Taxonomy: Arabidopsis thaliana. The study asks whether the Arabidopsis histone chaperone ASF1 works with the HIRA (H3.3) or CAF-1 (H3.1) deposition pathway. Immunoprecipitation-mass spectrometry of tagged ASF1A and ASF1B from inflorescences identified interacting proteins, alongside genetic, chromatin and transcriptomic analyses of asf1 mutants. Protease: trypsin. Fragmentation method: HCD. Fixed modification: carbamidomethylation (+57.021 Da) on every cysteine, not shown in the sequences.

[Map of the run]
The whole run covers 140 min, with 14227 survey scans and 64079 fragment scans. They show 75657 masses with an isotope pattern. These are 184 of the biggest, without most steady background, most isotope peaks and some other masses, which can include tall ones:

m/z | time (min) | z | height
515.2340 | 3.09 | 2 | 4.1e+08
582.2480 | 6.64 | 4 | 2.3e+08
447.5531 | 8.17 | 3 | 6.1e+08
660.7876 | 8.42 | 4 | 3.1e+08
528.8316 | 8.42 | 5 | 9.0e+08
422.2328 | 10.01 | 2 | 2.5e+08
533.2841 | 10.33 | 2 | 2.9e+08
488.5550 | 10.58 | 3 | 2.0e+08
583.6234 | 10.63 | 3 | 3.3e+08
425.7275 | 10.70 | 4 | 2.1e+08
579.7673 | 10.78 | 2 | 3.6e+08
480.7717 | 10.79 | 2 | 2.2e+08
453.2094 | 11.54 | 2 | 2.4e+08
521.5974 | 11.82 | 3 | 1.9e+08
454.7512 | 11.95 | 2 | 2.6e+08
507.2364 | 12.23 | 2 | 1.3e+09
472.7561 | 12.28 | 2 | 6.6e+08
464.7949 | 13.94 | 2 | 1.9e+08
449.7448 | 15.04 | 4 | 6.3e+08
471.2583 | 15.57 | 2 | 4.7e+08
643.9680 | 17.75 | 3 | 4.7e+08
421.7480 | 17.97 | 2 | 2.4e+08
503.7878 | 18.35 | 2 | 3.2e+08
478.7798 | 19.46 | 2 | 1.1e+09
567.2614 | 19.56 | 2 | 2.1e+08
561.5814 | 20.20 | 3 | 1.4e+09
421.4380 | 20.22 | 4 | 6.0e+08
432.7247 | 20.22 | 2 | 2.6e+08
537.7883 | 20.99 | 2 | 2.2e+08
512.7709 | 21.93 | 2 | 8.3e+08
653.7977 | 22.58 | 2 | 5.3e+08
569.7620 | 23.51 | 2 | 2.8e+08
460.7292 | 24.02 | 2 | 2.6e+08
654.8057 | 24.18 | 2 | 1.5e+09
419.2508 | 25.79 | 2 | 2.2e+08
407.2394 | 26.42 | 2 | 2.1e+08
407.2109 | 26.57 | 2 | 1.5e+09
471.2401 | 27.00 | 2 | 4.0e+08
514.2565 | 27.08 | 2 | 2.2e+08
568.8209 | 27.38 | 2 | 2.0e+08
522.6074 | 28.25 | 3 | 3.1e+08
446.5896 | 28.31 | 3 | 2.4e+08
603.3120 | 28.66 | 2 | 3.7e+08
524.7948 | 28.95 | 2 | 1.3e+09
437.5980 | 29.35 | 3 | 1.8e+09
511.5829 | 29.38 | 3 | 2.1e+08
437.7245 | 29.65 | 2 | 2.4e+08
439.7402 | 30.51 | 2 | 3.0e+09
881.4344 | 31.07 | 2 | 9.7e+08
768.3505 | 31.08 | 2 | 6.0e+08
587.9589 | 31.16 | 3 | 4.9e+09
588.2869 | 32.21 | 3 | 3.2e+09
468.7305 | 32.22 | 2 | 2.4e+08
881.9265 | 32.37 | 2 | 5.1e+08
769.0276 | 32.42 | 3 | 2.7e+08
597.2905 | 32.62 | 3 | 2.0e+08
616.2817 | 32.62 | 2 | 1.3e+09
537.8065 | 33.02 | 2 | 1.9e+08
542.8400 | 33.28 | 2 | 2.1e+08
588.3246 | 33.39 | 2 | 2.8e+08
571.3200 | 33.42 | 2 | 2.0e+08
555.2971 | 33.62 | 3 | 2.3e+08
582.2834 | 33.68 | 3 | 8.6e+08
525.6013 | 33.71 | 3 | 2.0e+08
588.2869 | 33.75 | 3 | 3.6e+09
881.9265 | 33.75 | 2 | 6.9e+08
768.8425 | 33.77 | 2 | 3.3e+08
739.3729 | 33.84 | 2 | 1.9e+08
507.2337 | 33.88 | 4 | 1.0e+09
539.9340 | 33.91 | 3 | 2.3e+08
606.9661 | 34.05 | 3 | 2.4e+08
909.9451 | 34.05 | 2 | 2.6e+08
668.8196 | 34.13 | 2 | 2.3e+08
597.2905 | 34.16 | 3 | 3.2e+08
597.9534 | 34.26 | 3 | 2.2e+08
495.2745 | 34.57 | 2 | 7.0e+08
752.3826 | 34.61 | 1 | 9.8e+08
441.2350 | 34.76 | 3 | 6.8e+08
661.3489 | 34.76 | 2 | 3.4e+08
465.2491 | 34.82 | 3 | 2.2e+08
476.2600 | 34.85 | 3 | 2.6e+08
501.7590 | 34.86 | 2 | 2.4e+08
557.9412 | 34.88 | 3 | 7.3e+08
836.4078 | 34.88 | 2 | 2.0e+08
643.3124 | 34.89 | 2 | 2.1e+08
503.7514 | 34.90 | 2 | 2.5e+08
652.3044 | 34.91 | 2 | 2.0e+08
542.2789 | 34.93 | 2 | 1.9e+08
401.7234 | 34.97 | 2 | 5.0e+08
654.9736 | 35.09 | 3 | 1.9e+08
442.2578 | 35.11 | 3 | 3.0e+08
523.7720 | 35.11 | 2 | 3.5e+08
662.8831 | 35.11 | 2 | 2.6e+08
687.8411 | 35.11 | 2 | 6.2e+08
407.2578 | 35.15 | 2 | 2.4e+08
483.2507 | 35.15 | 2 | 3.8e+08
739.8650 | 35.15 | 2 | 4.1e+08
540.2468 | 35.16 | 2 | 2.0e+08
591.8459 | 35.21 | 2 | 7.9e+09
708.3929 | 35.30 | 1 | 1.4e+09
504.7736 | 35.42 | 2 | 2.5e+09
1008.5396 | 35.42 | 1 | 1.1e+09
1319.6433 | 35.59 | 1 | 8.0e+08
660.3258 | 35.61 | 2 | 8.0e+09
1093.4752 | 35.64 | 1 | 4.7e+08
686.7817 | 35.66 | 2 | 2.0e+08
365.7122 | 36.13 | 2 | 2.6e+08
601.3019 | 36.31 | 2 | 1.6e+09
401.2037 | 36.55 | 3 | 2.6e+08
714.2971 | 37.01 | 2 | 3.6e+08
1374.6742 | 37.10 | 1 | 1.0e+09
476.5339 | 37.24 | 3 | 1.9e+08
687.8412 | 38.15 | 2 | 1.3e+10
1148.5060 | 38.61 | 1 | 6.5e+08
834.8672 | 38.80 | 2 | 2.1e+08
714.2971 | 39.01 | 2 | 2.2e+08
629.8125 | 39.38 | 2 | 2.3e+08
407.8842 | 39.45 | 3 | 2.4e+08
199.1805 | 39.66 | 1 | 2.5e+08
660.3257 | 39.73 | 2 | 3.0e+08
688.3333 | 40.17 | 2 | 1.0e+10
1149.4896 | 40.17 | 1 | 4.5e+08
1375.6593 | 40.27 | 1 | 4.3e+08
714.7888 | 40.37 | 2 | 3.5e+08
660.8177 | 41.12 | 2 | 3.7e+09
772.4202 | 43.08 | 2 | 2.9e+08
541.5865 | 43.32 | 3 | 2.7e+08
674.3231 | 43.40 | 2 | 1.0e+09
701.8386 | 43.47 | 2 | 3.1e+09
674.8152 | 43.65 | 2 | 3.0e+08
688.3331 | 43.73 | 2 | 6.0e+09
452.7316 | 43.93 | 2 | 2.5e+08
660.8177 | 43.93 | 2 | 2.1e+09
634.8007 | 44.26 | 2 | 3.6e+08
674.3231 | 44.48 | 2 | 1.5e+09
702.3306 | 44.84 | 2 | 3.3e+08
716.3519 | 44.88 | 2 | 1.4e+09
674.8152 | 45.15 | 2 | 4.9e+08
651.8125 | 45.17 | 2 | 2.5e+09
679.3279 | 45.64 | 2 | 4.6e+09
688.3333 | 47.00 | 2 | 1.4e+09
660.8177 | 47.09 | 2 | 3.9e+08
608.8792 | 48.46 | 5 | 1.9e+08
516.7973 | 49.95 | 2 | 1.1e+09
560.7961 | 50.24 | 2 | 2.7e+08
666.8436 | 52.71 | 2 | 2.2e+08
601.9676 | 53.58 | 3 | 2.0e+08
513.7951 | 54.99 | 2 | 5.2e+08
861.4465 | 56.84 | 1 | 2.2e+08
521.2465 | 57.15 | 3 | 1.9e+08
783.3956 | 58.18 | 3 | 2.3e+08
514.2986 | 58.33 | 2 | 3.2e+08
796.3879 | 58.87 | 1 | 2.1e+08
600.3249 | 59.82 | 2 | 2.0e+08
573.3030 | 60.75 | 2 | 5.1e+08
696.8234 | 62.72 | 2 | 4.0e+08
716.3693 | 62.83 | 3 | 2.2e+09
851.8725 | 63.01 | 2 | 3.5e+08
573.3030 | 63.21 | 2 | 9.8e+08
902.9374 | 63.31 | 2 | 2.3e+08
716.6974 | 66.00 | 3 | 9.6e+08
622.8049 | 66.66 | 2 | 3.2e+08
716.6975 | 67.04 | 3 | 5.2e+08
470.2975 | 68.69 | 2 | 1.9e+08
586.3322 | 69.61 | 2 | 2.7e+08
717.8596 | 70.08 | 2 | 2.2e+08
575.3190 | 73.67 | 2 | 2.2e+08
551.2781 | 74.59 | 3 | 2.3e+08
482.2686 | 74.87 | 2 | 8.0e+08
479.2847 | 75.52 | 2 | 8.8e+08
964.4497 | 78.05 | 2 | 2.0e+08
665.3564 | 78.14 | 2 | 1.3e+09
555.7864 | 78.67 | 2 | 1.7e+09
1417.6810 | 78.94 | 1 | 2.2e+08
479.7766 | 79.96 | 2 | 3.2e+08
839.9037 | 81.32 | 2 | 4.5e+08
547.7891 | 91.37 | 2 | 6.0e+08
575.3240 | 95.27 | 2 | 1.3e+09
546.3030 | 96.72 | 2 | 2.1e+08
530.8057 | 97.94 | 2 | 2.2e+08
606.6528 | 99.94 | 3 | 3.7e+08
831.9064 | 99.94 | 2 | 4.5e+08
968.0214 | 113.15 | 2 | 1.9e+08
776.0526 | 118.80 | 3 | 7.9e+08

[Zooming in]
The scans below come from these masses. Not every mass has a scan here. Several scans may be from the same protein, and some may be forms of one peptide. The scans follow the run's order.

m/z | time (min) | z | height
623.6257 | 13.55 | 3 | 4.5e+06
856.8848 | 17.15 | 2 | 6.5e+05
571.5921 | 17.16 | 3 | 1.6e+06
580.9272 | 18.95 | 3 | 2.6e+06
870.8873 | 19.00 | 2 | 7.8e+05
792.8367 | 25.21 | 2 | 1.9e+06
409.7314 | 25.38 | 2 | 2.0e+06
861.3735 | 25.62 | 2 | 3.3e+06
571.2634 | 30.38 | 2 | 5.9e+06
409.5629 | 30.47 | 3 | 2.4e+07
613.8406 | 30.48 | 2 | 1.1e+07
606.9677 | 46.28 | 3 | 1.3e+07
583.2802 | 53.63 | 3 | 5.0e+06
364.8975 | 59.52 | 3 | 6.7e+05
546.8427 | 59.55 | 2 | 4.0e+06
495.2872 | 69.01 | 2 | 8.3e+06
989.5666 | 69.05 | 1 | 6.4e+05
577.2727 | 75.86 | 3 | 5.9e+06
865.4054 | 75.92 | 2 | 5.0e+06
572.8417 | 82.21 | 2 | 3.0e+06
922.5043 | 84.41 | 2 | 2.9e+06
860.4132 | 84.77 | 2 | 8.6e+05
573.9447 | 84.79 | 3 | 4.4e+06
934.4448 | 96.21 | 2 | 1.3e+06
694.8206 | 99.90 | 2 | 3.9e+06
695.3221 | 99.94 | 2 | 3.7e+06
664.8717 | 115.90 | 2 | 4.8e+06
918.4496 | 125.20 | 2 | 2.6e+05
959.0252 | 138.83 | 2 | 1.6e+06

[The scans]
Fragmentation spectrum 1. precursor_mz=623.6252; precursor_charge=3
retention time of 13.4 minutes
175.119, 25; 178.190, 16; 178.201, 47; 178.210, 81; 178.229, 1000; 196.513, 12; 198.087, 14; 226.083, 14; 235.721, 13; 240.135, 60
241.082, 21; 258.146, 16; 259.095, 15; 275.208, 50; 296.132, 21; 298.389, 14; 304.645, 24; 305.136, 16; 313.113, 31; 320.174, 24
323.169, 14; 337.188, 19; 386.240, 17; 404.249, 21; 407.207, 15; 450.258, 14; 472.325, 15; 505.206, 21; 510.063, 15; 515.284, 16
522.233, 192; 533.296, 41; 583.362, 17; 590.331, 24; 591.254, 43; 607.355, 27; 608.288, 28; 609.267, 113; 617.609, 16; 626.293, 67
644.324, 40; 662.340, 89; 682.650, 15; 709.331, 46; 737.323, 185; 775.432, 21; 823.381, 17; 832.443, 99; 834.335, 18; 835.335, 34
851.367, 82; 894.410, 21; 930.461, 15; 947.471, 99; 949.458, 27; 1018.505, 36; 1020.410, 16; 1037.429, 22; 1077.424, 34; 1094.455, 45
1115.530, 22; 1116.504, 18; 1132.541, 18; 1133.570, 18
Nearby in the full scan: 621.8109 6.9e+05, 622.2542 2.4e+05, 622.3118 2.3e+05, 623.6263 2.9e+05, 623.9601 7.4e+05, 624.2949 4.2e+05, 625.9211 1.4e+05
What it could be:
1. RYSDSQNADGIEEEKK (prob. 99%)
Protein: Calcineurin-binding protein 1 (CABIN1, F4JV59)
Annotated peaks: 275.208 is y2 | 404.249 is y3 | 533.296 is y4 | 662.340 is y5 | 775.432 is y6 | 832.443 is y7 | 947.471 is y8 | 1018.505 is y9 | 1132.541 is y10 | 320.174 is b2 | 407.207 is b3 | 522.233 is b4 | 609.267 is b5 | 305.136 is b5++ | 737.323 is b6 | 851.367 is b7 | 1037.429 is b9 | 1094.455 is b10 | 386.240 is y3-H2O | 515.284 is y4-H2O | 258.146 is y4-H2O++ | 644.324 is y5-H2O | 1115.530 is y10-NH3 | 505.206 is b4-NH3 | 591.254 is b5-H2O | 296.132 is b5-H2O++ | 834.335 is b7-NH3 | 1020.410 is b9-NH3 | 1077.424 is b10-NH3 | 709.331 is a6 | 241.082 is int EE-H2O | 259.095 is int EE

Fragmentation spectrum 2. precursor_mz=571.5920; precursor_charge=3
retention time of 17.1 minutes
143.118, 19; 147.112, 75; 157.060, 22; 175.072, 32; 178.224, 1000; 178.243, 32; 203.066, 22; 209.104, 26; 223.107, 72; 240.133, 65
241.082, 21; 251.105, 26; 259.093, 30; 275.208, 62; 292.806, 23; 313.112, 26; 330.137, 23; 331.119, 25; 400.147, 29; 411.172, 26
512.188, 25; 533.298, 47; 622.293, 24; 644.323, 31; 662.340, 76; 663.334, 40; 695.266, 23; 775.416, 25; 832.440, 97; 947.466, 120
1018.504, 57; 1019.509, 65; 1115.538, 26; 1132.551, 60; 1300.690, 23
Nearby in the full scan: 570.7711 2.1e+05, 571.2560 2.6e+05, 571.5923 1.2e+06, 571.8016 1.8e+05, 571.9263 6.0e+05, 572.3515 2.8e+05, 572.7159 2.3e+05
Against scan 1, the neutral mass is about 156.10 Da lighter. Shared peaks include scan 1's y2, y4, y5, y6, y7, y8, y9 and y10. Shifted by that mass: scan 1's b3 to 251.105 (b2 here), b7 to 695.266 (b6 here).
What it could be:
1. YSDSQNADGIEEEKK (prob. 99%)
Protein: Calcineurin-binding protein 1 (CABIN1, F4JV59)
Annotated peaks: 147.112 is y1 | 275.208 is y2 | 533.298 is y4 | 662.340 is y5 | 775.416 is y6 | 832.440 is y7 | 947.466 is y8 | 1018.504 is y9 | 1132.551 is y10 | 251.105 is b2 | 695.266 is b6 | 644.323 is y5-H2O | 1115.538 is y10-NH3 | 622.293 is y11-NH3++ | 223.107 is a2 | 1019.509 is y9 isotope

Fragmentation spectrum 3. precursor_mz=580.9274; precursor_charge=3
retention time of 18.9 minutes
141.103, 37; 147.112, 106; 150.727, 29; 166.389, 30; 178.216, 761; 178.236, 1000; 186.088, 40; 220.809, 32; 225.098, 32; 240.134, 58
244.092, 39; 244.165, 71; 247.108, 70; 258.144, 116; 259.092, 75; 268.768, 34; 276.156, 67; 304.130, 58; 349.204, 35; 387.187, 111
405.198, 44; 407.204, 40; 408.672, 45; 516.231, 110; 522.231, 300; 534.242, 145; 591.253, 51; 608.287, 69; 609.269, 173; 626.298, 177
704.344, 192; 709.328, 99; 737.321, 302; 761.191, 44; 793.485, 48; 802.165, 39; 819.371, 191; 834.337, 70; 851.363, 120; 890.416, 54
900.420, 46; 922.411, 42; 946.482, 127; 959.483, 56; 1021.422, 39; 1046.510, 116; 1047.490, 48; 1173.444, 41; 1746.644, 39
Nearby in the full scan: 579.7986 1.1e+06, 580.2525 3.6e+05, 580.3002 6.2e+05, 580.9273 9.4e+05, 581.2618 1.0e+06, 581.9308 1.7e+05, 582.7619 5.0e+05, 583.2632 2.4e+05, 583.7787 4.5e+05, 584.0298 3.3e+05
Against scan 1, this peptide measures about 128.09 Da lighter. The peaks in common include that scan's b3, b4, b5, b6 and b7. Moved by the same mass: scan 1's y2 to 147.112 (y1 here), y3 to 276.156 (y2 here), y4 to 405.198 (y3 here), y5 to 534.242 (y4 here), y7 to 704.344 (y6 here).
What it could be:
1. RYSDSQNADGIEEEK (prob. 99%)
Protein: Calcineurin-binding protein 1 (CABIN1, F4JV59)
Annotated peaks: 147.112 is y1 | 276.156 is y2 | 405.198 is y3 | 534.242 is y4 | 704.344 is y6 | 819.371 is y7 | 890.416 is y8 | 407.204 is b3 | 522.231 is b4 | 609.269 is b5 | 737.321 is b6 | 851.363 is b7 | 922.411 is b8 | 258.144 is y2-H2O | 387.187 is y3-H2O | 516.231 is y4-H2O | 591.253 is b5-H2O | 834.337 is b7-NH3 | 709.328 is a6 | 244.092 is int ADG

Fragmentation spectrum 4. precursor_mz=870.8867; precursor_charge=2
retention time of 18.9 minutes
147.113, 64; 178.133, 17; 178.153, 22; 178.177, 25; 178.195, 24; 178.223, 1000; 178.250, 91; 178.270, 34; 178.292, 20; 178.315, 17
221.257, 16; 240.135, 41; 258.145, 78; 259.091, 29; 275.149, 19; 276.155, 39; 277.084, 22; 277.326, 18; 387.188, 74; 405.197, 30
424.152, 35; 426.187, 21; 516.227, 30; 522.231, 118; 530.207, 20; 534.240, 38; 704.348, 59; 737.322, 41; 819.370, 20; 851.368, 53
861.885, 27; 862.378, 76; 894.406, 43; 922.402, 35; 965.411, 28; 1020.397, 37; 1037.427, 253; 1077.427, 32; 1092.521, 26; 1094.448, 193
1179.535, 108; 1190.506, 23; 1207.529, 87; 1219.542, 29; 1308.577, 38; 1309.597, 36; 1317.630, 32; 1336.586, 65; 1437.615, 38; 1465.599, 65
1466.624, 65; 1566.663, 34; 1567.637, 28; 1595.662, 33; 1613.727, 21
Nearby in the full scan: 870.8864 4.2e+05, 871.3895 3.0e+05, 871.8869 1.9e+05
Same neutral mass as scan 3, in a different charge state and at about the same time. The peaks in common include that scan's b7, b8, y1, y2, y3, y4, y6 and y7.
What it could be:
1. RYSDSQNADGIEEEK (prob. 99%)
Protein: Calcineurin-binding protein 1 (CABIN1, F4JV59)
Annotated peaks: 147.113 is y1 | 276.155 is y2 | 405.197 is y3 | 534.240 is y4 | 704.348 is y6 | 819.370 is y7 | 1219.542 is y11 | 522.231 is b4 | 737.322 is b6 | 851.368 is b7 | 426.187 is b7++ | 922.402 is b8 | 1037.427 is b9 | 1094.448 is b10 | 1207.529 is b11 | 1336.586 is b12 | 1465.599 is b13 | 258.145 is y2-H2O | 387.188 is y3-H2O | 516.227 is y4-H2O | 1566.663 is y14-H2O | 1567.637 is y14-NH3 | 1020.397 is b9-NH3 | 1077.427 is b10-NH3 | 1190.506 is b11-NH3 | 894.406 is a8 | 1179.535 is a11 | 1308.577 is a12 | 1437.615 is a13 | 861.885 is p-H2O++ | 862.378 is p-NH3++ | 259.091 is int EE

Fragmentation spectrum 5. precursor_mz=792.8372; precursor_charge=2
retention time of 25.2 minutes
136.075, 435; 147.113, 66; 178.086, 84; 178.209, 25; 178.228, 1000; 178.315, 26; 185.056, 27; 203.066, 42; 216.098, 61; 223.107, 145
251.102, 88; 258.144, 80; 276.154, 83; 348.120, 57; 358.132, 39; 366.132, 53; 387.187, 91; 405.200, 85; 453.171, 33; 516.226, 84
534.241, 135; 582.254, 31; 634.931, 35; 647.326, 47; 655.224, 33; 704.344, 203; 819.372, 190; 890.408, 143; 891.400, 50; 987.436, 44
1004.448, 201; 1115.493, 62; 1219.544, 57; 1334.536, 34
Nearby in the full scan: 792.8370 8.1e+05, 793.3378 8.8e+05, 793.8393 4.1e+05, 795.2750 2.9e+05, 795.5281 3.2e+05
Compared with scan 2, the neutral mass is about 128.09 Da lighter. The peaks in common include scan 2's b2 and y1. Shifted by that mass: that scan's y4 to 405.200 (y3 here), y5 to 534.241 (y4 here), y6 to 647.326 (y5 here), y7 to 704.344 (y6 here), y8 to 819.372 (y7 here).
What it could be:
1. YSDSQNADGIEEEK (prob. 99%)
Protein: Calcineurin-binding protein 1 (CABIN1, F4JV59)
Annotated peaks: 147.113 is y1 | 276.154 is y2 | 405.200 is y3 | 534.241 is y4 | 647.326 is y5 | 704.344 is y6 | 819.372 is y7 | 890.408 is y8 | 1004.448 is y9 | 1219.544 is y11 | 251.102 is b2 | 366.132 is b3 | 258.144 is y2-H2O | 387.187 is y3-H2O | 516.226 is y4-H2O | 987.436 is y9-NH3 | 1115.493 is y10-NH3 | 348.120 is b3-H2O | 223.107 is a2 | 185.056 is int SD-H2O | 203.066 is int SD | 216.098 is int SQ | 358.132 is int NADG | 136.075 is imm(Y)

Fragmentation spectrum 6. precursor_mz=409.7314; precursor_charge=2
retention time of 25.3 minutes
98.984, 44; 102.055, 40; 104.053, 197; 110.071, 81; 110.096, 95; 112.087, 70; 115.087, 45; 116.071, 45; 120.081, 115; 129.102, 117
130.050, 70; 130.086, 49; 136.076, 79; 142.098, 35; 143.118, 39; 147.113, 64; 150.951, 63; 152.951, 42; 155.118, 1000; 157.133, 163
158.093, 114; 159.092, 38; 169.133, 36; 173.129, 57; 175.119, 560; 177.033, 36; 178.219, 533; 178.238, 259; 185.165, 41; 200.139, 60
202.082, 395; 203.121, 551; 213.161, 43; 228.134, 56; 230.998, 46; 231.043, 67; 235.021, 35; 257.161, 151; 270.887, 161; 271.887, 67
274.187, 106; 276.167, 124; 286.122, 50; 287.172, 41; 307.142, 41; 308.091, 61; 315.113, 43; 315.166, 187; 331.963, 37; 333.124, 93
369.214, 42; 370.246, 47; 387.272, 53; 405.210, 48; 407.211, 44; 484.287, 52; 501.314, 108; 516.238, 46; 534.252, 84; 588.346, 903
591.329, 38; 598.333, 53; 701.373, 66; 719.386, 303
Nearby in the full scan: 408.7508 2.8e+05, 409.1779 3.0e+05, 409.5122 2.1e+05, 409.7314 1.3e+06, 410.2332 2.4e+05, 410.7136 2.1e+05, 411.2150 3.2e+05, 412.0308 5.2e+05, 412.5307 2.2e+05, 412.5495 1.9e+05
What it could be:
1. VMSNIVR (prob. 95%)
Protein: Calcineurin-binding protein 1 (CABIN1, F4JV59) (or a close relative)
Annotated peaks: 175.119 is y1 | 274.187 is y2 | 387.272 is y3 | 501.314 is y4 | 588.346 is y5 | 719.386 is y6 | 158.093 is y1-NH3 | 257.161 is y2-NH3 | 370.246 is y3-NH3 | 484.287 is y4-NH3 | 701.373 is y6-H2O | 203.121 is a2 | 315.113 is int MSN-H2O | 315.166 is int SNI | 333.124 is int MSN | 104.053 is imm(M) | 112.087 is imm(R-NH3)

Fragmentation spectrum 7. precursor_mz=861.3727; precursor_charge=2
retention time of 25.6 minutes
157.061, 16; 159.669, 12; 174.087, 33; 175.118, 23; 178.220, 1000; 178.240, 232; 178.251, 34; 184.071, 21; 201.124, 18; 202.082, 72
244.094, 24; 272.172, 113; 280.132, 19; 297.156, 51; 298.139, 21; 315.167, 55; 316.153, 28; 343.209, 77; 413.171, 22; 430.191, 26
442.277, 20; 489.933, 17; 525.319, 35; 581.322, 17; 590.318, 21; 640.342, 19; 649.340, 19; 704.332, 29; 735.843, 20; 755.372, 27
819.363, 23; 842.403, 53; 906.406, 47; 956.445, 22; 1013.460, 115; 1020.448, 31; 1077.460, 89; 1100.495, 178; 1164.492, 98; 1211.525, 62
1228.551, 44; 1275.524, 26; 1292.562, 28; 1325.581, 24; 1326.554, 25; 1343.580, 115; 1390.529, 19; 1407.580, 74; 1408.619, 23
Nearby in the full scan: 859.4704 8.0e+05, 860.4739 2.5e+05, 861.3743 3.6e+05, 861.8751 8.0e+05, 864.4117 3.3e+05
What it could be:
1. NSLDQSGNSDDM(ox)VAPR (prob. 99%)
Protein: Calcineurin-binding protein 1 (CABIN1, F4JV59)
Annotated peaks: 175.118 is y1 | 272.172 is y2 | 343.209 is y3 | 442.277 is y4 | 704.332 is y6 | 819.363 is y7 | 906.406 is y8 | 1020.448 is y9 | 1077.460 is y10 | 1164.492 is y11 | 1292.562 is y12 | 1407.580 is y13 | 202.082 is b2 | 315.167 is b3 | 430.191 is b4 | 640.342 is y6-CH4SO | 755.372 is y7-CH4SO | 842.403 is y8-CH4SO | 956.445 is y9-CH4SO | 1013.460 is y10-CH4SO | 1100.495 is y11-CH4SO | 1228.551 is y12-CH4SO | 1275.524 is y12-NH3 | 1343.580 is y13-CH4SO | 184.071 is b2-H2O | 297.156 is b3-H2O | 298.139 is b3-NH3 | 413.171 is b4-NH3 | 174.087 is a2

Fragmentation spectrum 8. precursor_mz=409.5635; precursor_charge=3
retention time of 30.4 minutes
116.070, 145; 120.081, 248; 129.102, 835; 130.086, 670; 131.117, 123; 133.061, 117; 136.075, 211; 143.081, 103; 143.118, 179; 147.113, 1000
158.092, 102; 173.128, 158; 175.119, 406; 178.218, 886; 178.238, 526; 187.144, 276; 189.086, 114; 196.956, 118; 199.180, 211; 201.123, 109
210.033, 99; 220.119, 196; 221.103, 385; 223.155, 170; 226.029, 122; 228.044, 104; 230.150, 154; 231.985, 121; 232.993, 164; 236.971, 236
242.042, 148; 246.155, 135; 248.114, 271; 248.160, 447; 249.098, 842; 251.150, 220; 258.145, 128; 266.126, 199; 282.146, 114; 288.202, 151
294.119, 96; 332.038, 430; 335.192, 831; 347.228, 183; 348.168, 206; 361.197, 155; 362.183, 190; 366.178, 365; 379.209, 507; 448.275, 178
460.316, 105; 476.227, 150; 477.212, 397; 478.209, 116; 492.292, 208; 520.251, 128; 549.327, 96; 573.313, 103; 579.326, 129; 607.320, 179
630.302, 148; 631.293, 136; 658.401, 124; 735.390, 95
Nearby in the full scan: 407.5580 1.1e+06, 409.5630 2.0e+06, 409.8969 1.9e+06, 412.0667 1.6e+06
What it could be:
1. LQHLDATISTK (prob. 99%)
Protein: Calcineurin-binding protein 1 (CABIN1, F4JV59)
Annotated peaks: 147.113 is y1 | 248.160 is y2 | 335.192 is y3 | 448.275 is y4 | 549.327 is y5 | 735.390 is y7 | 379.209 is b3 | 492.292 is b4 | 607.320 is b5 | 129.102 is y1-H2O | 130.086 is y1-NH3 | 230.150 is y2-H2O | 116.070 is y2-NH3++ | 361.197 is b3-H2O | 362.183 is b3-NH3 | 579.326 is a5 | 366.178 is int HLD

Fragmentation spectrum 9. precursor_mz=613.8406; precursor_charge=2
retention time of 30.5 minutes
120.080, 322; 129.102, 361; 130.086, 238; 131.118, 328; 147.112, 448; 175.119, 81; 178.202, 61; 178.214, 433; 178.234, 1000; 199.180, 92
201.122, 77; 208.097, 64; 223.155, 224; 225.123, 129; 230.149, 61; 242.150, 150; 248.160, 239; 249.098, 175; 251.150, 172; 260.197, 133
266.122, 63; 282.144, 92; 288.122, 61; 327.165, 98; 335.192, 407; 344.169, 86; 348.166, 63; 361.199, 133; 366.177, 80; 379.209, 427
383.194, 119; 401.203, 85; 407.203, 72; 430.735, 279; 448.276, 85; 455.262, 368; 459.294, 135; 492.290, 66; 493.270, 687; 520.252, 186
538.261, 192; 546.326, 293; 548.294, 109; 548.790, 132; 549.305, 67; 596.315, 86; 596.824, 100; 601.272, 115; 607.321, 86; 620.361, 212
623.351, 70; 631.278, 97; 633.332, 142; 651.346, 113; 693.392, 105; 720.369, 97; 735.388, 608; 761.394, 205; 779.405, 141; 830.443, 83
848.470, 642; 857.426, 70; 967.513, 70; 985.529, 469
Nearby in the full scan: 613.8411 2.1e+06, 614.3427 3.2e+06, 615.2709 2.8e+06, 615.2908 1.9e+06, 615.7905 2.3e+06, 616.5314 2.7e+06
The same neutral mass as scan 8, in a different charge state and at about the same time. Shared peaks include that scan's b3, b4, b5, y1, y2, y3, y4 and y7.
What it could be:
1. LQHLDATISTK (prob. 99%)
Protein: Calcineurin-binding protein 1 (CABIN1, F4JV59)
Annotated peaks: 147.112 is y1 | 248.160 is y2 | 335.192 is y3 | 448.276 is y4 | 620.361 is y6 | 735.388 is y7 | 848.470 is y8 | 985.529 is y9 | 493.270 is y9++ | 242.150 is b2 | 379.209 is b3 | 492.290 is b4 | 607.321 is b5 | 779.405 is b7 | 129.102 is y1-H2O | 130.086 is y1-NH3 | 230.149 is y2-H2O | 967.513 is y9-H2O | 548.294 is y10-H2O++ | 548.790 is y10-NH3++ | 225.123 is b2-NH3 | 361.199 is b3-H2O | 761.394 is b7-H2O | 201.122 is int IS | 223.155 is int HL-CO | 251.150 is int HL | 266.122 is int QH | 366.177 is int HLD | 401.203 is int LDAT

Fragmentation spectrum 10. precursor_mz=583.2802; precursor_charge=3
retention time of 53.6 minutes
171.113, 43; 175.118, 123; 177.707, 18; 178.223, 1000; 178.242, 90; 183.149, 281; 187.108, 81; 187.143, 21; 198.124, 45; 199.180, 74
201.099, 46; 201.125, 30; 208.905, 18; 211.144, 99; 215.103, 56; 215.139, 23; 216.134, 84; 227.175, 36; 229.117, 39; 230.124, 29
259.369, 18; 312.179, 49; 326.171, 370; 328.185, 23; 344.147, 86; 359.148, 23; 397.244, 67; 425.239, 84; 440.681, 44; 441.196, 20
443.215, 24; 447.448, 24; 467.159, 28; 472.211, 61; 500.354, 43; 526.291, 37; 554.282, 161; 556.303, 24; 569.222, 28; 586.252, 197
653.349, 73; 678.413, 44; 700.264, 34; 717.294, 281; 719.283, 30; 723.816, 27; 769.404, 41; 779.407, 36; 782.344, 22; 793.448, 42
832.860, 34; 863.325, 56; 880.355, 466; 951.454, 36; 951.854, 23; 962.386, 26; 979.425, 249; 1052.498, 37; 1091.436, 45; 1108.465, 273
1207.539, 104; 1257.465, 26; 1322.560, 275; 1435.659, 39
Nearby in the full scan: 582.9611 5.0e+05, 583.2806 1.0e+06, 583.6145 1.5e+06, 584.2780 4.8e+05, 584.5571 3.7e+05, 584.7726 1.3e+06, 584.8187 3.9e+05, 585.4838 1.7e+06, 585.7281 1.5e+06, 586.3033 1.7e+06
What it could be:
1. SKPIDVEVYMNCHR (prob. 99%)
Protein: Calcineurin-binding protein 1 (CABIN1, F4JV59)
Annotated peaks: 175.118 is y1 | 312.179 is y2 | 472.211 is y3 | 586.252 is y4 | 717.294 is y5 | 359.148 is y5++ | 880.355 is y6 | 440.681 is y6++ | 979.425 is y7 | 1108.465 is y8 | 1207.539 is y9 | 1322.560 is y10 | 1435.659 is y11 | 216.134 is b2 | 769.404 is b7 | 569.222 is y4-NH3 | 700.264 is y5-NH3 | 863.325 is y6-NH3 | 962.386 is y7-NH3 | 1091.436 is y8-NH3 | 198.124 is b2-H2O | 183.149 is int PI-CO | 187.108 is int DV-CO | 201.125 is int ID-CO | 211.144 is int PI | 215.103 is int DV | 229.117 is int ID | 326.171 is int PID | 328.185 is int IDV | 344.147 is int DVE | 425.239 is int PIDV | 443.215 is int DVEV | 554.282 is int PIDVE | 653.349 is int PIDVEV

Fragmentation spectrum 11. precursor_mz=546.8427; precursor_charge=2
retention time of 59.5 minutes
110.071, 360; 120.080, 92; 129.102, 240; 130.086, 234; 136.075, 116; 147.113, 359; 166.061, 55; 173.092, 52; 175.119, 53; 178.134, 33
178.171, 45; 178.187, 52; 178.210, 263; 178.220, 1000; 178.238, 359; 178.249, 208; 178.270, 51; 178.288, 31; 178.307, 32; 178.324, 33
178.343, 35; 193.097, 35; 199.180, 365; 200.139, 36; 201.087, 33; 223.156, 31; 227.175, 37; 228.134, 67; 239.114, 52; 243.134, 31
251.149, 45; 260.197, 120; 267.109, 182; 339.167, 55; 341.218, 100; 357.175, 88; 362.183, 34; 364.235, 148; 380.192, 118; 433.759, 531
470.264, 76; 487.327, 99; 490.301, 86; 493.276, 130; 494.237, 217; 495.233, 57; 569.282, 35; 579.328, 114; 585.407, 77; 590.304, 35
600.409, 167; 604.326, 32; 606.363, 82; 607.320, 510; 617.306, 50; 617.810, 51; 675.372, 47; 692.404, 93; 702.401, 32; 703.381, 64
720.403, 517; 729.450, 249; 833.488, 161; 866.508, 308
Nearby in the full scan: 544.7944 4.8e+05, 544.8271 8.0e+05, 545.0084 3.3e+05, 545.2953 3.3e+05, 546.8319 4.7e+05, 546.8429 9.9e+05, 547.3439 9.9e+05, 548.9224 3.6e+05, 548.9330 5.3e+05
What it could be:
1. IIHEINLLK (prob. 99%)
Protein: Calcineurin-binding protein 1 (CABIN1, F4JV59)
Annotated peaks: 147.113 is y1 | 260.197 is y2 | 487.327 is y4 | 600.409 is y5 | 729.450 is y6 | 866.508 is y7 | 433.759 is y7++ | 490.301 is y8++ | 227.175 is b2 | 364.235 is b3 | 493.276 is b4 | 606.363 is b5 | 720.403 is b6 | 833.488 is b7 | 129.102 is y1-H2O | 130.086 is y1-NH3 | 702.401 is b6-H2O | 703.381 is b6-NH3 | 199.180 is a2 | 692.404 is a6 | 200.139 is int IN-CO | 223.156 is int IH-CO | 228.134 is int IN | 239.114 is int HE-CO | 243.134 is int EI | 251.149 is int IH | 267.109 is int HE | 339.167 is int EIN-H2O | 341.218 is int INL | 357.175 is int EIN | 362.183 is int IHE-H2O | 380.192 is int IHE | 470.264 is int EINL | 494.237 is int HEIN | 110.071 is imm(H)

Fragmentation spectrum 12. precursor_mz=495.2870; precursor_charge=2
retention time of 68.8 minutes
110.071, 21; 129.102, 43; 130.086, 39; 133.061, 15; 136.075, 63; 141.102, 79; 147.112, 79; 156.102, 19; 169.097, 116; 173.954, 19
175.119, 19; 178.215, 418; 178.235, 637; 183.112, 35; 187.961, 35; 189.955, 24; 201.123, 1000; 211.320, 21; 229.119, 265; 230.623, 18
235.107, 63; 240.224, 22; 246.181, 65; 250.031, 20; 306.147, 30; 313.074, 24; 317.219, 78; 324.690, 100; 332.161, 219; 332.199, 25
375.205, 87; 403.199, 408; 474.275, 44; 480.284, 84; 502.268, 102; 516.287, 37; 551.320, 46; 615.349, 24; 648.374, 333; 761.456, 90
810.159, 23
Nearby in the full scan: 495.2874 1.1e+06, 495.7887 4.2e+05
What it could be:
1. DILPAYAVK (prob. 99%)
Protein: Calcineurin-binding protein 1 (CABIN1, F4JV59)
Annotated peaks: 147.112 is y1 | 246.181 is y2 | 317.219 is y3 | 480.284 is y4 | 551.320 is y5 | 648.374 is y6 | 324.690 is y6++ | 761.456 is y7 | 229.119 is b2 | 129.102 is y1-H2O | 130.086 is y1-NH3 | 201.123 is a2 | 141.102 is int PA-CO | 169.097 is int PA | 235.107 is int AY | 306.147 is int AYA | 332.161 is int PAY | 403.199 is int PAYA | 502.268 is int PAYAV | 136.075 is imm(Y)

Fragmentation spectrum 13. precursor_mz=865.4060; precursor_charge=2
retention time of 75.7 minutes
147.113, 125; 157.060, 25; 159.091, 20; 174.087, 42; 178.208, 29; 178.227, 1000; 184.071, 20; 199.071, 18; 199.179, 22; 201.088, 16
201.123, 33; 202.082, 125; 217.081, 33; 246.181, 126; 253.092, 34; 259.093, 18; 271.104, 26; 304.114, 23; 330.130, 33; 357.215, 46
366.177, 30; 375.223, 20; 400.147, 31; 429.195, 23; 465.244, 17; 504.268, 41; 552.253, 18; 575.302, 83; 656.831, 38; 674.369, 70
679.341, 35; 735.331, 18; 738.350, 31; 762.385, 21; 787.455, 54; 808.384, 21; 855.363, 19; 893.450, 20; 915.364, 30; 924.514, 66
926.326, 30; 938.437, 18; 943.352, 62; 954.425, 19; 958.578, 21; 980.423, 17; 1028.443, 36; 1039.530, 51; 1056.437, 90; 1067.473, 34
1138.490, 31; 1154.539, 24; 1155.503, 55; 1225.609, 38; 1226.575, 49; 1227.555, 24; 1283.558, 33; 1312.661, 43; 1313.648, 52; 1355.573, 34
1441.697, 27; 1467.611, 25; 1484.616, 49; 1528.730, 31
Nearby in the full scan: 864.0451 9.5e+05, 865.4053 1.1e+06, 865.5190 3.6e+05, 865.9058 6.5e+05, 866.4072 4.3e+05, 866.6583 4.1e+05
What it could be:
1. NSSESWDHLVAEEVK (prob. 99%)
Protein: Calcineurin-binding protein 1 (CABIN1, F4JV59)
Annotated peaks: 147.113 is y1 | 246.181 is y2 | 375.223 is y3 | 504.268 is y4 | 575.302 is y5 | 674.369 is y6 | 787.455 is y7 | 924.514 is y8 | 1039.530 is y9 | 1225.609 is y10 | 1312.661 is y11 | 656.831 is y11++ | 1441.697 is y12 | 1528.730 is y13 | 808.384 is y14++ | 202.082 is b2 | 943.352 is b8 | 1056.437 is b9 | 1155.503 is b10 | 1355.573 is b12 | 1484.616 is b13 | 357.215 is y3-H2O | 184.071 is b2-H2O | 271.104 is b3-H2O | 400.147 is b4-H2O | 926.326 is b8-NH3 | 1138.490 is b10-NH3 | 1467.611 is b13-NH3 | 174.087 is a2 | 1028.443 is a9 | 199.071 is int SE-H2O | 201.088 is int AE | 217.081 is int SE | 253.092 is int DH | 259.093 is int EE | 304.114 is int SSE | 330.130 is int AEE | 366.177 is int DHL | 429.195 is int VAEE | 465.244 is int DHLV | 552.253 is int WDHL | 159.091 is imm(W)

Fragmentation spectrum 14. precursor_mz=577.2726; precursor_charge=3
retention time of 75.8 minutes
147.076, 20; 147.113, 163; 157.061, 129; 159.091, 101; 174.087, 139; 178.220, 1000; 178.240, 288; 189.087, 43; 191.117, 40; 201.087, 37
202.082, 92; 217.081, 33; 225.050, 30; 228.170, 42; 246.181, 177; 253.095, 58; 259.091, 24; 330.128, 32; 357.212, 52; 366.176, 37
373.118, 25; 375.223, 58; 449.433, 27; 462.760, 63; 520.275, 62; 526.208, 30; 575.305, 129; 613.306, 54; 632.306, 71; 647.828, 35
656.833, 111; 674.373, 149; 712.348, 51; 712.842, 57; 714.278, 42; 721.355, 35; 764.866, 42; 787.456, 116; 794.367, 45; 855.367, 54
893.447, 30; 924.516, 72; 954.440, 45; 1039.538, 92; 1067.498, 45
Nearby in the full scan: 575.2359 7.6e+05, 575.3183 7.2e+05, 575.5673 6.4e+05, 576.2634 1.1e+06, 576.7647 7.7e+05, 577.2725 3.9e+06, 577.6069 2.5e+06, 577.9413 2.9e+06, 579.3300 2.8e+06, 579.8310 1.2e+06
The same neutral mass as scan 13, in a different charge state and at about the same time. Recurring here: that scan's y2, y3, y5, y6, y7, y8, y9 and y11++.
What it could be:
1. NSSESWDHLVAEEVK (prob. 99%)
Protein: Calcineurin-binding protein 1 (CABIN1, F4JV59)
Annotated peaks: 147.113 is y1 | 246.181 is y2 | 375.223 is y3 | 575.305 is y5 | 674.373 is y6 | 787.456 is y7 | 924.516 is y8 | 462.760 is y8++ | 1039.538 is y9 | 520.275 is y9++ | 656.833 is y11++ | 721.355 is y12++ | 764.866 is y13++ | 202.082 is b2 | 228.170 is y2-H2O | 357.212 is y3-H2O | 647.828 is y11-H2O++ | 712.348 is y12-H2O++ | 712.842 is y12-NH3++ | 174.087 is a2 | 189.087 is int SE-CO | 201.087 is int AE | 217.081 is int SE | 253.095 is int DH | 259.091 is int EE | 330.128 is int AEE | 366.176 is int DHL | 526.208 is int SWDH | 159.091 is imm(W)

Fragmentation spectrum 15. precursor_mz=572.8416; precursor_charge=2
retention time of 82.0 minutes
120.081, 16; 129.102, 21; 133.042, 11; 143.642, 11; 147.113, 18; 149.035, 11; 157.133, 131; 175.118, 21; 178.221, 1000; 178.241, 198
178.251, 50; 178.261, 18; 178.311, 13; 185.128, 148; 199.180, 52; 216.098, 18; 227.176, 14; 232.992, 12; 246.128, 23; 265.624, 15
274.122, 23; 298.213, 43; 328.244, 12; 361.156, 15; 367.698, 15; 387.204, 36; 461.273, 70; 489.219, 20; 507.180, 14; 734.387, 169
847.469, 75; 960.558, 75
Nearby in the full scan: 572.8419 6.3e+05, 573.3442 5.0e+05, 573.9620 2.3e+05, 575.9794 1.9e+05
What it could be:
1. AILLCISQVK (prob. 99%)
Protein: Calcineurin-binding protein 1 (CABIN1, F4JV59)
Annotated peaks: 147.113 is y1 | 461.273 is y4 | 734.387 is y6 | 367.698 is y6++ | 847.469 is y7 | 960.558 is y8 | 185.128 is b2 | 298.213 is b3 | 129.102 is y1-H2O | 157.133 is a2 | 361.156 is int CIS | 387.204 is int LLC | 133.042 is imm(C(cam))

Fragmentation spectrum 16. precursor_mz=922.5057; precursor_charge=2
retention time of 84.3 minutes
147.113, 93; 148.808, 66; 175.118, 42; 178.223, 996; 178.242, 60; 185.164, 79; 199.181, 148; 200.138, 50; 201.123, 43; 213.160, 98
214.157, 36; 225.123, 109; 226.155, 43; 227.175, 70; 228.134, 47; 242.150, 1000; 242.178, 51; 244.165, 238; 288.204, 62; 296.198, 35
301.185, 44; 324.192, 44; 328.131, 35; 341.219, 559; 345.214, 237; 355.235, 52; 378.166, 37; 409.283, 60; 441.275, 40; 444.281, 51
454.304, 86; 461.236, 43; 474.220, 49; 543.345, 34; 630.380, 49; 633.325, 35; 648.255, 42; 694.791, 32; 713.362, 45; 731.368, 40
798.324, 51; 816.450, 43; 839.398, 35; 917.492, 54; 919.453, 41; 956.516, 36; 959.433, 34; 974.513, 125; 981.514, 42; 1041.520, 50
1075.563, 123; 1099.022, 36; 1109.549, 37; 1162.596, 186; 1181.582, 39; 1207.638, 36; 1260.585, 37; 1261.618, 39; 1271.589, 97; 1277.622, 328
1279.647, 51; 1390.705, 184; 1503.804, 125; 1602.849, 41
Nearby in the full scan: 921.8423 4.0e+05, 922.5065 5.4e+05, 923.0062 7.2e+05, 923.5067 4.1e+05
What it could be:
1. LQVLLDSTGTGESVVTPK (prob. 99%)
Protein: Calcineurin-binding protein 1 (CABIN1, F4JV59)
Annotated peaks: 147.113 is y1 | 244.165 is y2 | 345.214 is y3 | 444.281 is y4 | 543.345 is y5 | 630.380 is y6 | 816.450 is y8 | 917.492 is y9 | 974.513 is y10 | 1075.563 is y11 | 1162.596 is y12 | 1277.622 is y13 | 1390.705 is y14 | 1503.804 is y15 | 1602.849 is y16 | 242.150 is b2 | 341.219 is b3 | 454.304 is b4 | 226.155 is y2-H2O | 956.516 is y10-H2O | 1260.585 is y13-NH3 | 225.123 is b2-NH3 | 324.192 is b3-NH3 | 214.157 is a2 | 185.164 is int VL-CO | 199.181 is int LL-CO | 200.138 is int QV-CO | 201.123 is int VT | 213.160 is int VL | 227.175 is int LL | 228.134 is int QV

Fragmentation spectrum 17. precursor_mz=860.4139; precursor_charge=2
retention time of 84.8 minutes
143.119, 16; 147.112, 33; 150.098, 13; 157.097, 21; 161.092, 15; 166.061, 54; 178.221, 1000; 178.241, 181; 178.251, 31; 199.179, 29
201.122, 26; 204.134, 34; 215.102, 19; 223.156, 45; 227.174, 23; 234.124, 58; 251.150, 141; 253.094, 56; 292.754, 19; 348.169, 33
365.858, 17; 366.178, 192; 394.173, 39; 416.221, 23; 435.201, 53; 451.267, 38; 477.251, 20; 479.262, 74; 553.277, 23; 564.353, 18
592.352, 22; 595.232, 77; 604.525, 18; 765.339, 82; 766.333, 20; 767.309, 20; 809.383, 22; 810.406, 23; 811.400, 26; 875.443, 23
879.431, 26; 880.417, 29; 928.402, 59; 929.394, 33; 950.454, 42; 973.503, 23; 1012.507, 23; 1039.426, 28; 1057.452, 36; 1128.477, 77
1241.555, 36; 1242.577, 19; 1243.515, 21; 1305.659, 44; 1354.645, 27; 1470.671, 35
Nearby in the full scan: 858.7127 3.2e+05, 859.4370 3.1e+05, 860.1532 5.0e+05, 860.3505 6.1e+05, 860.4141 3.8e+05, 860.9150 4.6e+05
What it could be:
1. LHDLLAEYGLCCAGK (prob. 99%)
Protein: Calcineurin-binding protein 1 (CABIN1, F4JV59)
Annotated peaks: 147.112 is y1 | 204.134 is y2 | 435.201 is y4 | 595.232 is y5 | 765.339 is y7 | 928.402 is y8 | 1057.452 is y9 | 1128.477 is y10 | 1241.555 is y11 | 1354.645 is y12 | 251.150 is b2 | 366.178 is b3 | 479.262 is b4 | 592.352 is b5 | 1012.507 is b9 | 1039.426 is y9-H2O | 348.169 is b3-H2O | 223.156 is a2 | 451.267 is a4 | 564.353 is a5

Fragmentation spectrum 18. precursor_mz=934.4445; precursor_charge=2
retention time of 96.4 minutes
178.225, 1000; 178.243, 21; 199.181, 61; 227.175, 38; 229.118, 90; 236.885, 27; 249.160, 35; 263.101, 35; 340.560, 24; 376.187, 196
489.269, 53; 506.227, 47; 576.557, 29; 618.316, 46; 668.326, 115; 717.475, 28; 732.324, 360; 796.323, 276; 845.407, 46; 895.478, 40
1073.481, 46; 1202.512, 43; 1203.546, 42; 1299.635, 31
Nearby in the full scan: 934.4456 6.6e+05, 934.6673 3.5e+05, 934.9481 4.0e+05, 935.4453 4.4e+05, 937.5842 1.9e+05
What it could be:
1. IDFLLENNIPEM(ox)M(ox)EK (prob. 90%)
Protein: Calcineurin-binding protein 1 (CABIN1, F4JV59)
Annotated peaks: 796.323 is y6 | 229.118 is b2 | 376.187 is b3 | 489.269 is b4 | 506.227 is y4-CH4SO | 732.324 is y6-CH4SO | 845.407 is y7-CH4SO

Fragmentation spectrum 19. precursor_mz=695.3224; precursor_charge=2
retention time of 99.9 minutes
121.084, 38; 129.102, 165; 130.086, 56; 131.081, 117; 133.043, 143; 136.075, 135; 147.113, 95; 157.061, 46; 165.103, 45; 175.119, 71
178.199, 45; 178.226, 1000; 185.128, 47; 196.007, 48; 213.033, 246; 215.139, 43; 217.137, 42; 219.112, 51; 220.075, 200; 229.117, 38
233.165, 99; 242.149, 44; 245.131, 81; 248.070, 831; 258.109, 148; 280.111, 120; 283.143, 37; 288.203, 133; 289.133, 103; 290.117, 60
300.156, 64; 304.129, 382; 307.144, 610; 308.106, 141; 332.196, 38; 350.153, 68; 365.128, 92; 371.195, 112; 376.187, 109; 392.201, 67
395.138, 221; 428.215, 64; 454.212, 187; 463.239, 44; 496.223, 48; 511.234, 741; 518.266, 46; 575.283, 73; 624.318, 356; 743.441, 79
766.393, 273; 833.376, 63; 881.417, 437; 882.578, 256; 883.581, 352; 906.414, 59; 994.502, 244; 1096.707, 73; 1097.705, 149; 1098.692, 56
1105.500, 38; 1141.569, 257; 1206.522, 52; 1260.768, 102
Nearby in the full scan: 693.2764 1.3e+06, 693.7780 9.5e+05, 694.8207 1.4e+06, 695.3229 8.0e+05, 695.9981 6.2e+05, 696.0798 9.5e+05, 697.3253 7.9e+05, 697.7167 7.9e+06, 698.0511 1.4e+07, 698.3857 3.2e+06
What it could be:
1. SCFLDAAIGFCK picked at isotope +1 (prob. 99%)
Protein: Calcineurin-binding protein 1 (CABIN1, F4JV59)
Annotated peaks: 147.113 is y1 | 307.144 is y2 | 454.212 is y3 | 511.234 is y4 | 624.318 is y5 | 766.393 is y7 | 881.417 is y8 | 994.502 is y9 | 1141.569 is y10 | 248.070 is b2 | 395.138 is b3 | 129.102 is y1-H2O | 130.086 is y1-NH3 | 289.133 is y2-H2O | 290.117 is y2-NH3 | 220.075 is a2 | 185.128 is int AI | 229.117 is int LD | 242.149 is int AIG | 258.109 is int DAA | 280.111 is int CF-CO | 300.156 is int LDA | 308.106 is int CF | 365.128 is int GFC | 371.195 is int LDAA | 376.187 is int FLD | 133.043 is imm(C(cam))

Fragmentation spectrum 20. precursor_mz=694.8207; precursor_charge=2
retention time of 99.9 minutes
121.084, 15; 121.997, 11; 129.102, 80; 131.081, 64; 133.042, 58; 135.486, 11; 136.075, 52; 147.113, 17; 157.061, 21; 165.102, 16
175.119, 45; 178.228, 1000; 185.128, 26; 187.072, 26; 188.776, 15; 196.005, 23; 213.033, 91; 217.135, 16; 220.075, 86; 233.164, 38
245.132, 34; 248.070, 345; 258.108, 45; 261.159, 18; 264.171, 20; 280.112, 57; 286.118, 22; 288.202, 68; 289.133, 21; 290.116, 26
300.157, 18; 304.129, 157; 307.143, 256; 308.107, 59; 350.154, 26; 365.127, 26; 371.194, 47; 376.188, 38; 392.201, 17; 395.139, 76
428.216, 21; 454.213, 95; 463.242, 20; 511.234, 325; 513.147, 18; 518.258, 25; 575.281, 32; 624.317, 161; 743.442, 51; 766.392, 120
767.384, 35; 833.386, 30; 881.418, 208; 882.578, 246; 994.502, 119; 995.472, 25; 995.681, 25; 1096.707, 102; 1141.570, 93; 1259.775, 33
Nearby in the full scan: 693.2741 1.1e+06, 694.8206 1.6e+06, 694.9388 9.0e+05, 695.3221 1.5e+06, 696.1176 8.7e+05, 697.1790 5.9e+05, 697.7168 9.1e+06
What it could be:
1. SCFLDAAIGFCK (prob. 99%)
Protein: Calcineurin-binding protein 1 (CABIN1, F4JV59)
Annotated peaks: 147.113 is y1 | 307.143 is y2 | 454.213 is y3 | 511.234 is y4 | 624.317 is y5 | 766.392 is y7 | 881.418 is y8 | 994.502 is y9 | 1141.570 is y10 | 248.070 is b2 | 395.139 is b3 | 129.102 is y1-H2O | 289.133 is y2-H2O | 290.116 is y2-NH3 | 220.075 is a2 | 258.108 is int DAA | 300.157 is int LDA | 365.127 is int GFC | 371.194 is int LDAA | 376.188 is int FLD | 133.042 is imm(C(cam))

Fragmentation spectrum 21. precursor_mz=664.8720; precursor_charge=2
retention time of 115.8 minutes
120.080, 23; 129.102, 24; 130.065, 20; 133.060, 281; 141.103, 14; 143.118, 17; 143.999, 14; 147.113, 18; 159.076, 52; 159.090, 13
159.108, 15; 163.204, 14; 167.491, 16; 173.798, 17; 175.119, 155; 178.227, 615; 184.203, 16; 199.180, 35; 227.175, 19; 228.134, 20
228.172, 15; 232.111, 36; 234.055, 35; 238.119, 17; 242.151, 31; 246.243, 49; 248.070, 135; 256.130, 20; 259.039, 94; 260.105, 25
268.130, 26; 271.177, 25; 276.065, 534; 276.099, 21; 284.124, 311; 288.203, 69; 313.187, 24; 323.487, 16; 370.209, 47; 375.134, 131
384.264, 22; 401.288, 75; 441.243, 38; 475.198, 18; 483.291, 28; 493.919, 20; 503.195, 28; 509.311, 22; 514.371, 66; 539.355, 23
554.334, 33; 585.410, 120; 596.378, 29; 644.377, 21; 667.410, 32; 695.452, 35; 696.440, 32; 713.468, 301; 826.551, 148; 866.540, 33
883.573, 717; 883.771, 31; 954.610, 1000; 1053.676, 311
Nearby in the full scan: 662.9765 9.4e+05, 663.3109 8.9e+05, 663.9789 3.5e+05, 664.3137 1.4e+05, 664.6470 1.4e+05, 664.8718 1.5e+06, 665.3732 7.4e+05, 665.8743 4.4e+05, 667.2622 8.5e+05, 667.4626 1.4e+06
What it could be:
1. DCVAGIQALLLR (prob. 99%)
Protein: Calcineurin-binding protein 1 (CABIN1, F4JV59)
Annotated peaks: 175.119 is y1 | 288.203 is y2 | 401.288 is y3 | 514.371 is y4 | 585.410 is y5 | 713.468 is y6 | 826.551 is y7 | 883.573 is y8 | 954.610 is y9 | 1053.676 is y10 | 276.065 is b2 | 375.134 is b3 | 503.195 is b5 | 271.177 is y2-NH3 | 384.264 is y3-NH3 | 696.440 is y6-NH3 | 866.540 is y8-NH3 | 248.070 is a2 | 475.198 is a5 | 199.180 is int LL-CO | 227.175 is int LL | 228.134 is int VAG | 232.111 is int CV-CO | 242.151 is int IQ | 260.105 is int CV | 313.187 is int IQA | 370.209 is int AGIQ

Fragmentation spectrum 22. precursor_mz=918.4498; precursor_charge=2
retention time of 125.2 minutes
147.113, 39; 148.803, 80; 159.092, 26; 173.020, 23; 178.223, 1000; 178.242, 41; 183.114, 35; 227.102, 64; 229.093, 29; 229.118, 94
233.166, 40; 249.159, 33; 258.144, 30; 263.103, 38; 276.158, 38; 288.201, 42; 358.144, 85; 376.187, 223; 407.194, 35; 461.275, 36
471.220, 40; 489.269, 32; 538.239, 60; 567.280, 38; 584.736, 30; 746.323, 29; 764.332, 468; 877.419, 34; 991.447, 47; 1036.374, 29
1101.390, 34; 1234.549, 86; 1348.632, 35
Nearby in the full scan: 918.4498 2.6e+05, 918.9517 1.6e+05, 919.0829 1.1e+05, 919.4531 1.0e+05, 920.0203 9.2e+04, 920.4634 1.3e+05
Against scan 18, the neutral mass is about 31.99 Da lighter. The peaks in common include scan 18's b2, b3 and b4. Shifted by that mass: that scan's y6 to 764.332.
What it could be:
1. IDFLLENNIPEMMEK (prob. 99%)
Protein: Calcineurin-binding protein 1 (CABIN1, F4JV59)
Annotated peaks: 147.113 is y1 | 276.158 is y2 | 407.194 is y3 | 538.239 is y4 | 764.332 is y6 | 877.419 is y7 | 991.447 is y8 | 1234.549 is y10 | 229.118 is b2 | 376.187 is b3 | 489.269 is b4 | 258.144 is y2-H2O | 746.323 is y6-H2O | 461.275 is a4 | 227.102 is int PE | 229.093 is int NN | 263.103 is int DF | 358.144 is int PEM | 471.220 is int LENN

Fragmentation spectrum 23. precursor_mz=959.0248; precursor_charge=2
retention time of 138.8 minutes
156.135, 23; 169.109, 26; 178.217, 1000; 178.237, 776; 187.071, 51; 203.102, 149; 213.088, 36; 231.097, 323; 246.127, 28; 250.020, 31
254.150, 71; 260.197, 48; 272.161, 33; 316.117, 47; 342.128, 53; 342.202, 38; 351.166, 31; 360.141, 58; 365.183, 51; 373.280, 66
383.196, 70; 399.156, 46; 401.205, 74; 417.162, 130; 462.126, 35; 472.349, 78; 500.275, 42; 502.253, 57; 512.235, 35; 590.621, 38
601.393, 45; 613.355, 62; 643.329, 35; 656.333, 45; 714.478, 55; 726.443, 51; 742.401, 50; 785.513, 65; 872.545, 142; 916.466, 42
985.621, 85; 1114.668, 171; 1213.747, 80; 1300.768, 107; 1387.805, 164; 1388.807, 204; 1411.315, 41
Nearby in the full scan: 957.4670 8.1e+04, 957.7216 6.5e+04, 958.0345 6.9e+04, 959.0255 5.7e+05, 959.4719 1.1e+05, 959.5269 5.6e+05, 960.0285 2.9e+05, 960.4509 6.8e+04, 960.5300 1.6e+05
What it could be:
1. TEEGISSVELSALEVLIK (prob. 99%)
Protein: Calcineurin-binding protein 1 (CABIN1, F4JV59)
Annotated peaks: 260.197 is y2 | 373.280 is y3 | 472.349 is y4 | 601.393 is y5 | 714.478 is y6 | 785.513 is y7 | 872.545 is y8 | 985.621 is y9 | 1114.668 is y10 | 1213.747 is y11 | 1300.768 is y12 | 1387.805 is y13 | 231.097 is b2 | 360.141 is b3 | 417.162 is b4 | 213.088 is b2-H2O | 342.128 is b3-H2O | 399.156 is b4-H2O | 512.235 is b5-H2O | 203.102 is a2 | 254.150 is int LSA-H2O | 272.161 is int LSA | 316.117 is int EEG | 342.202 is int VEL | 401.205 is int ELSA | 1388.807 is y13 isotope

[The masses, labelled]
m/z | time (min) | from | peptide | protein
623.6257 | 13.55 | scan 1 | RYSDSQNADGIEEEKK | CABIN1
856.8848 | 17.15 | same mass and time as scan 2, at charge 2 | YSDSQNADGIEEEKK | CABIN1
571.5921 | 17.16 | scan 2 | YSDSQNADGIEEEKK | CABIN1
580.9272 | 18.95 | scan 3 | RYSDSQNADGIEEEK | CABIN1
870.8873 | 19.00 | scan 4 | RYSDSQNADGIEEEK | CABIN1
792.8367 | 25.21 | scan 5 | YSDSQNADGIEEEK | CABIN1
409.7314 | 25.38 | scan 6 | VMSNIVR | CABIN1 (or a close relative)
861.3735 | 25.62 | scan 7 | NSLDQSGNSDDM(ox)VAPR | CABIN1
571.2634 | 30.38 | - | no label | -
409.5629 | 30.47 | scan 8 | LQHLDATISTK | CABIN1
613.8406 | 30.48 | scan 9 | LQHLDATISTK | CABIN1
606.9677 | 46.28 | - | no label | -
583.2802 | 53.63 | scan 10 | SKPIDVEVYMNCHR | CABIN1
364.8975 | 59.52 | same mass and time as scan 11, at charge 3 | IIHEINLLK | CABIN1
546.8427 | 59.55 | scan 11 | IIHEINLLK | CABIN1
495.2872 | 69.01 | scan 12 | DILPAYAVK | CABIN1
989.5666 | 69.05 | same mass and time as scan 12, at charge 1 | DILPAYAVK | CABIN1
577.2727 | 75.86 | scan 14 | NSSESWDHLVAEEVK | CABIN1
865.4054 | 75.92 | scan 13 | NSSESWDHLVAEEVK | CABIN1
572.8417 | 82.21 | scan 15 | AILLCISQVK | CABIN1
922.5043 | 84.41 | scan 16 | LQVLLDSTGTGESVVTPK | CABIN1
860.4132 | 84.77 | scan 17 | LHDLLAEYGLCCAGK | CABIN1
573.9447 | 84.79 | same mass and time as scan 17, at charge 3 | LHDLLAEYGLCCAGK | CABIN1
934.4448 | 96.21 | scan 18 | IDFLLENNIPEM(ox)M(ox)EK | CABIN1
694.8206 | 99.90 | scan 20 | SCFLDAAIGFCK | CABIN1
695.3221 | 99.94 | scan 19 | SCFLDAAIGFCK picked at isotope +1 | CABIN1
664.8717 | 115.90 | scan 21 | DCVAGIQALLLR | CABIN1
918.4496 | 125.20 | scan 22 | IDFLLENNIPEMMEK | CABIN1
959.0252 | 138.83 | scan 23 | TEEGISSVELSALEVLIK | CABIN1

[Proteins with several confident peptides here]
- Scans 1, 2, 3, 4, 5, 6, 7, 8, 9, 10, 11, 12, 13, 14, 15, 16, 17, 18, 19, 20, 21, 22 and 23: 18 peptides of Calcineurin-binding protein 1 (CABIN1, F4JV59). These scans cover residues 601-624, 643-669, 674-687, 690-707, 712-771, 777-815 and 824-838 of its 1863 residues. 1 of the peptides could also come from a close relative.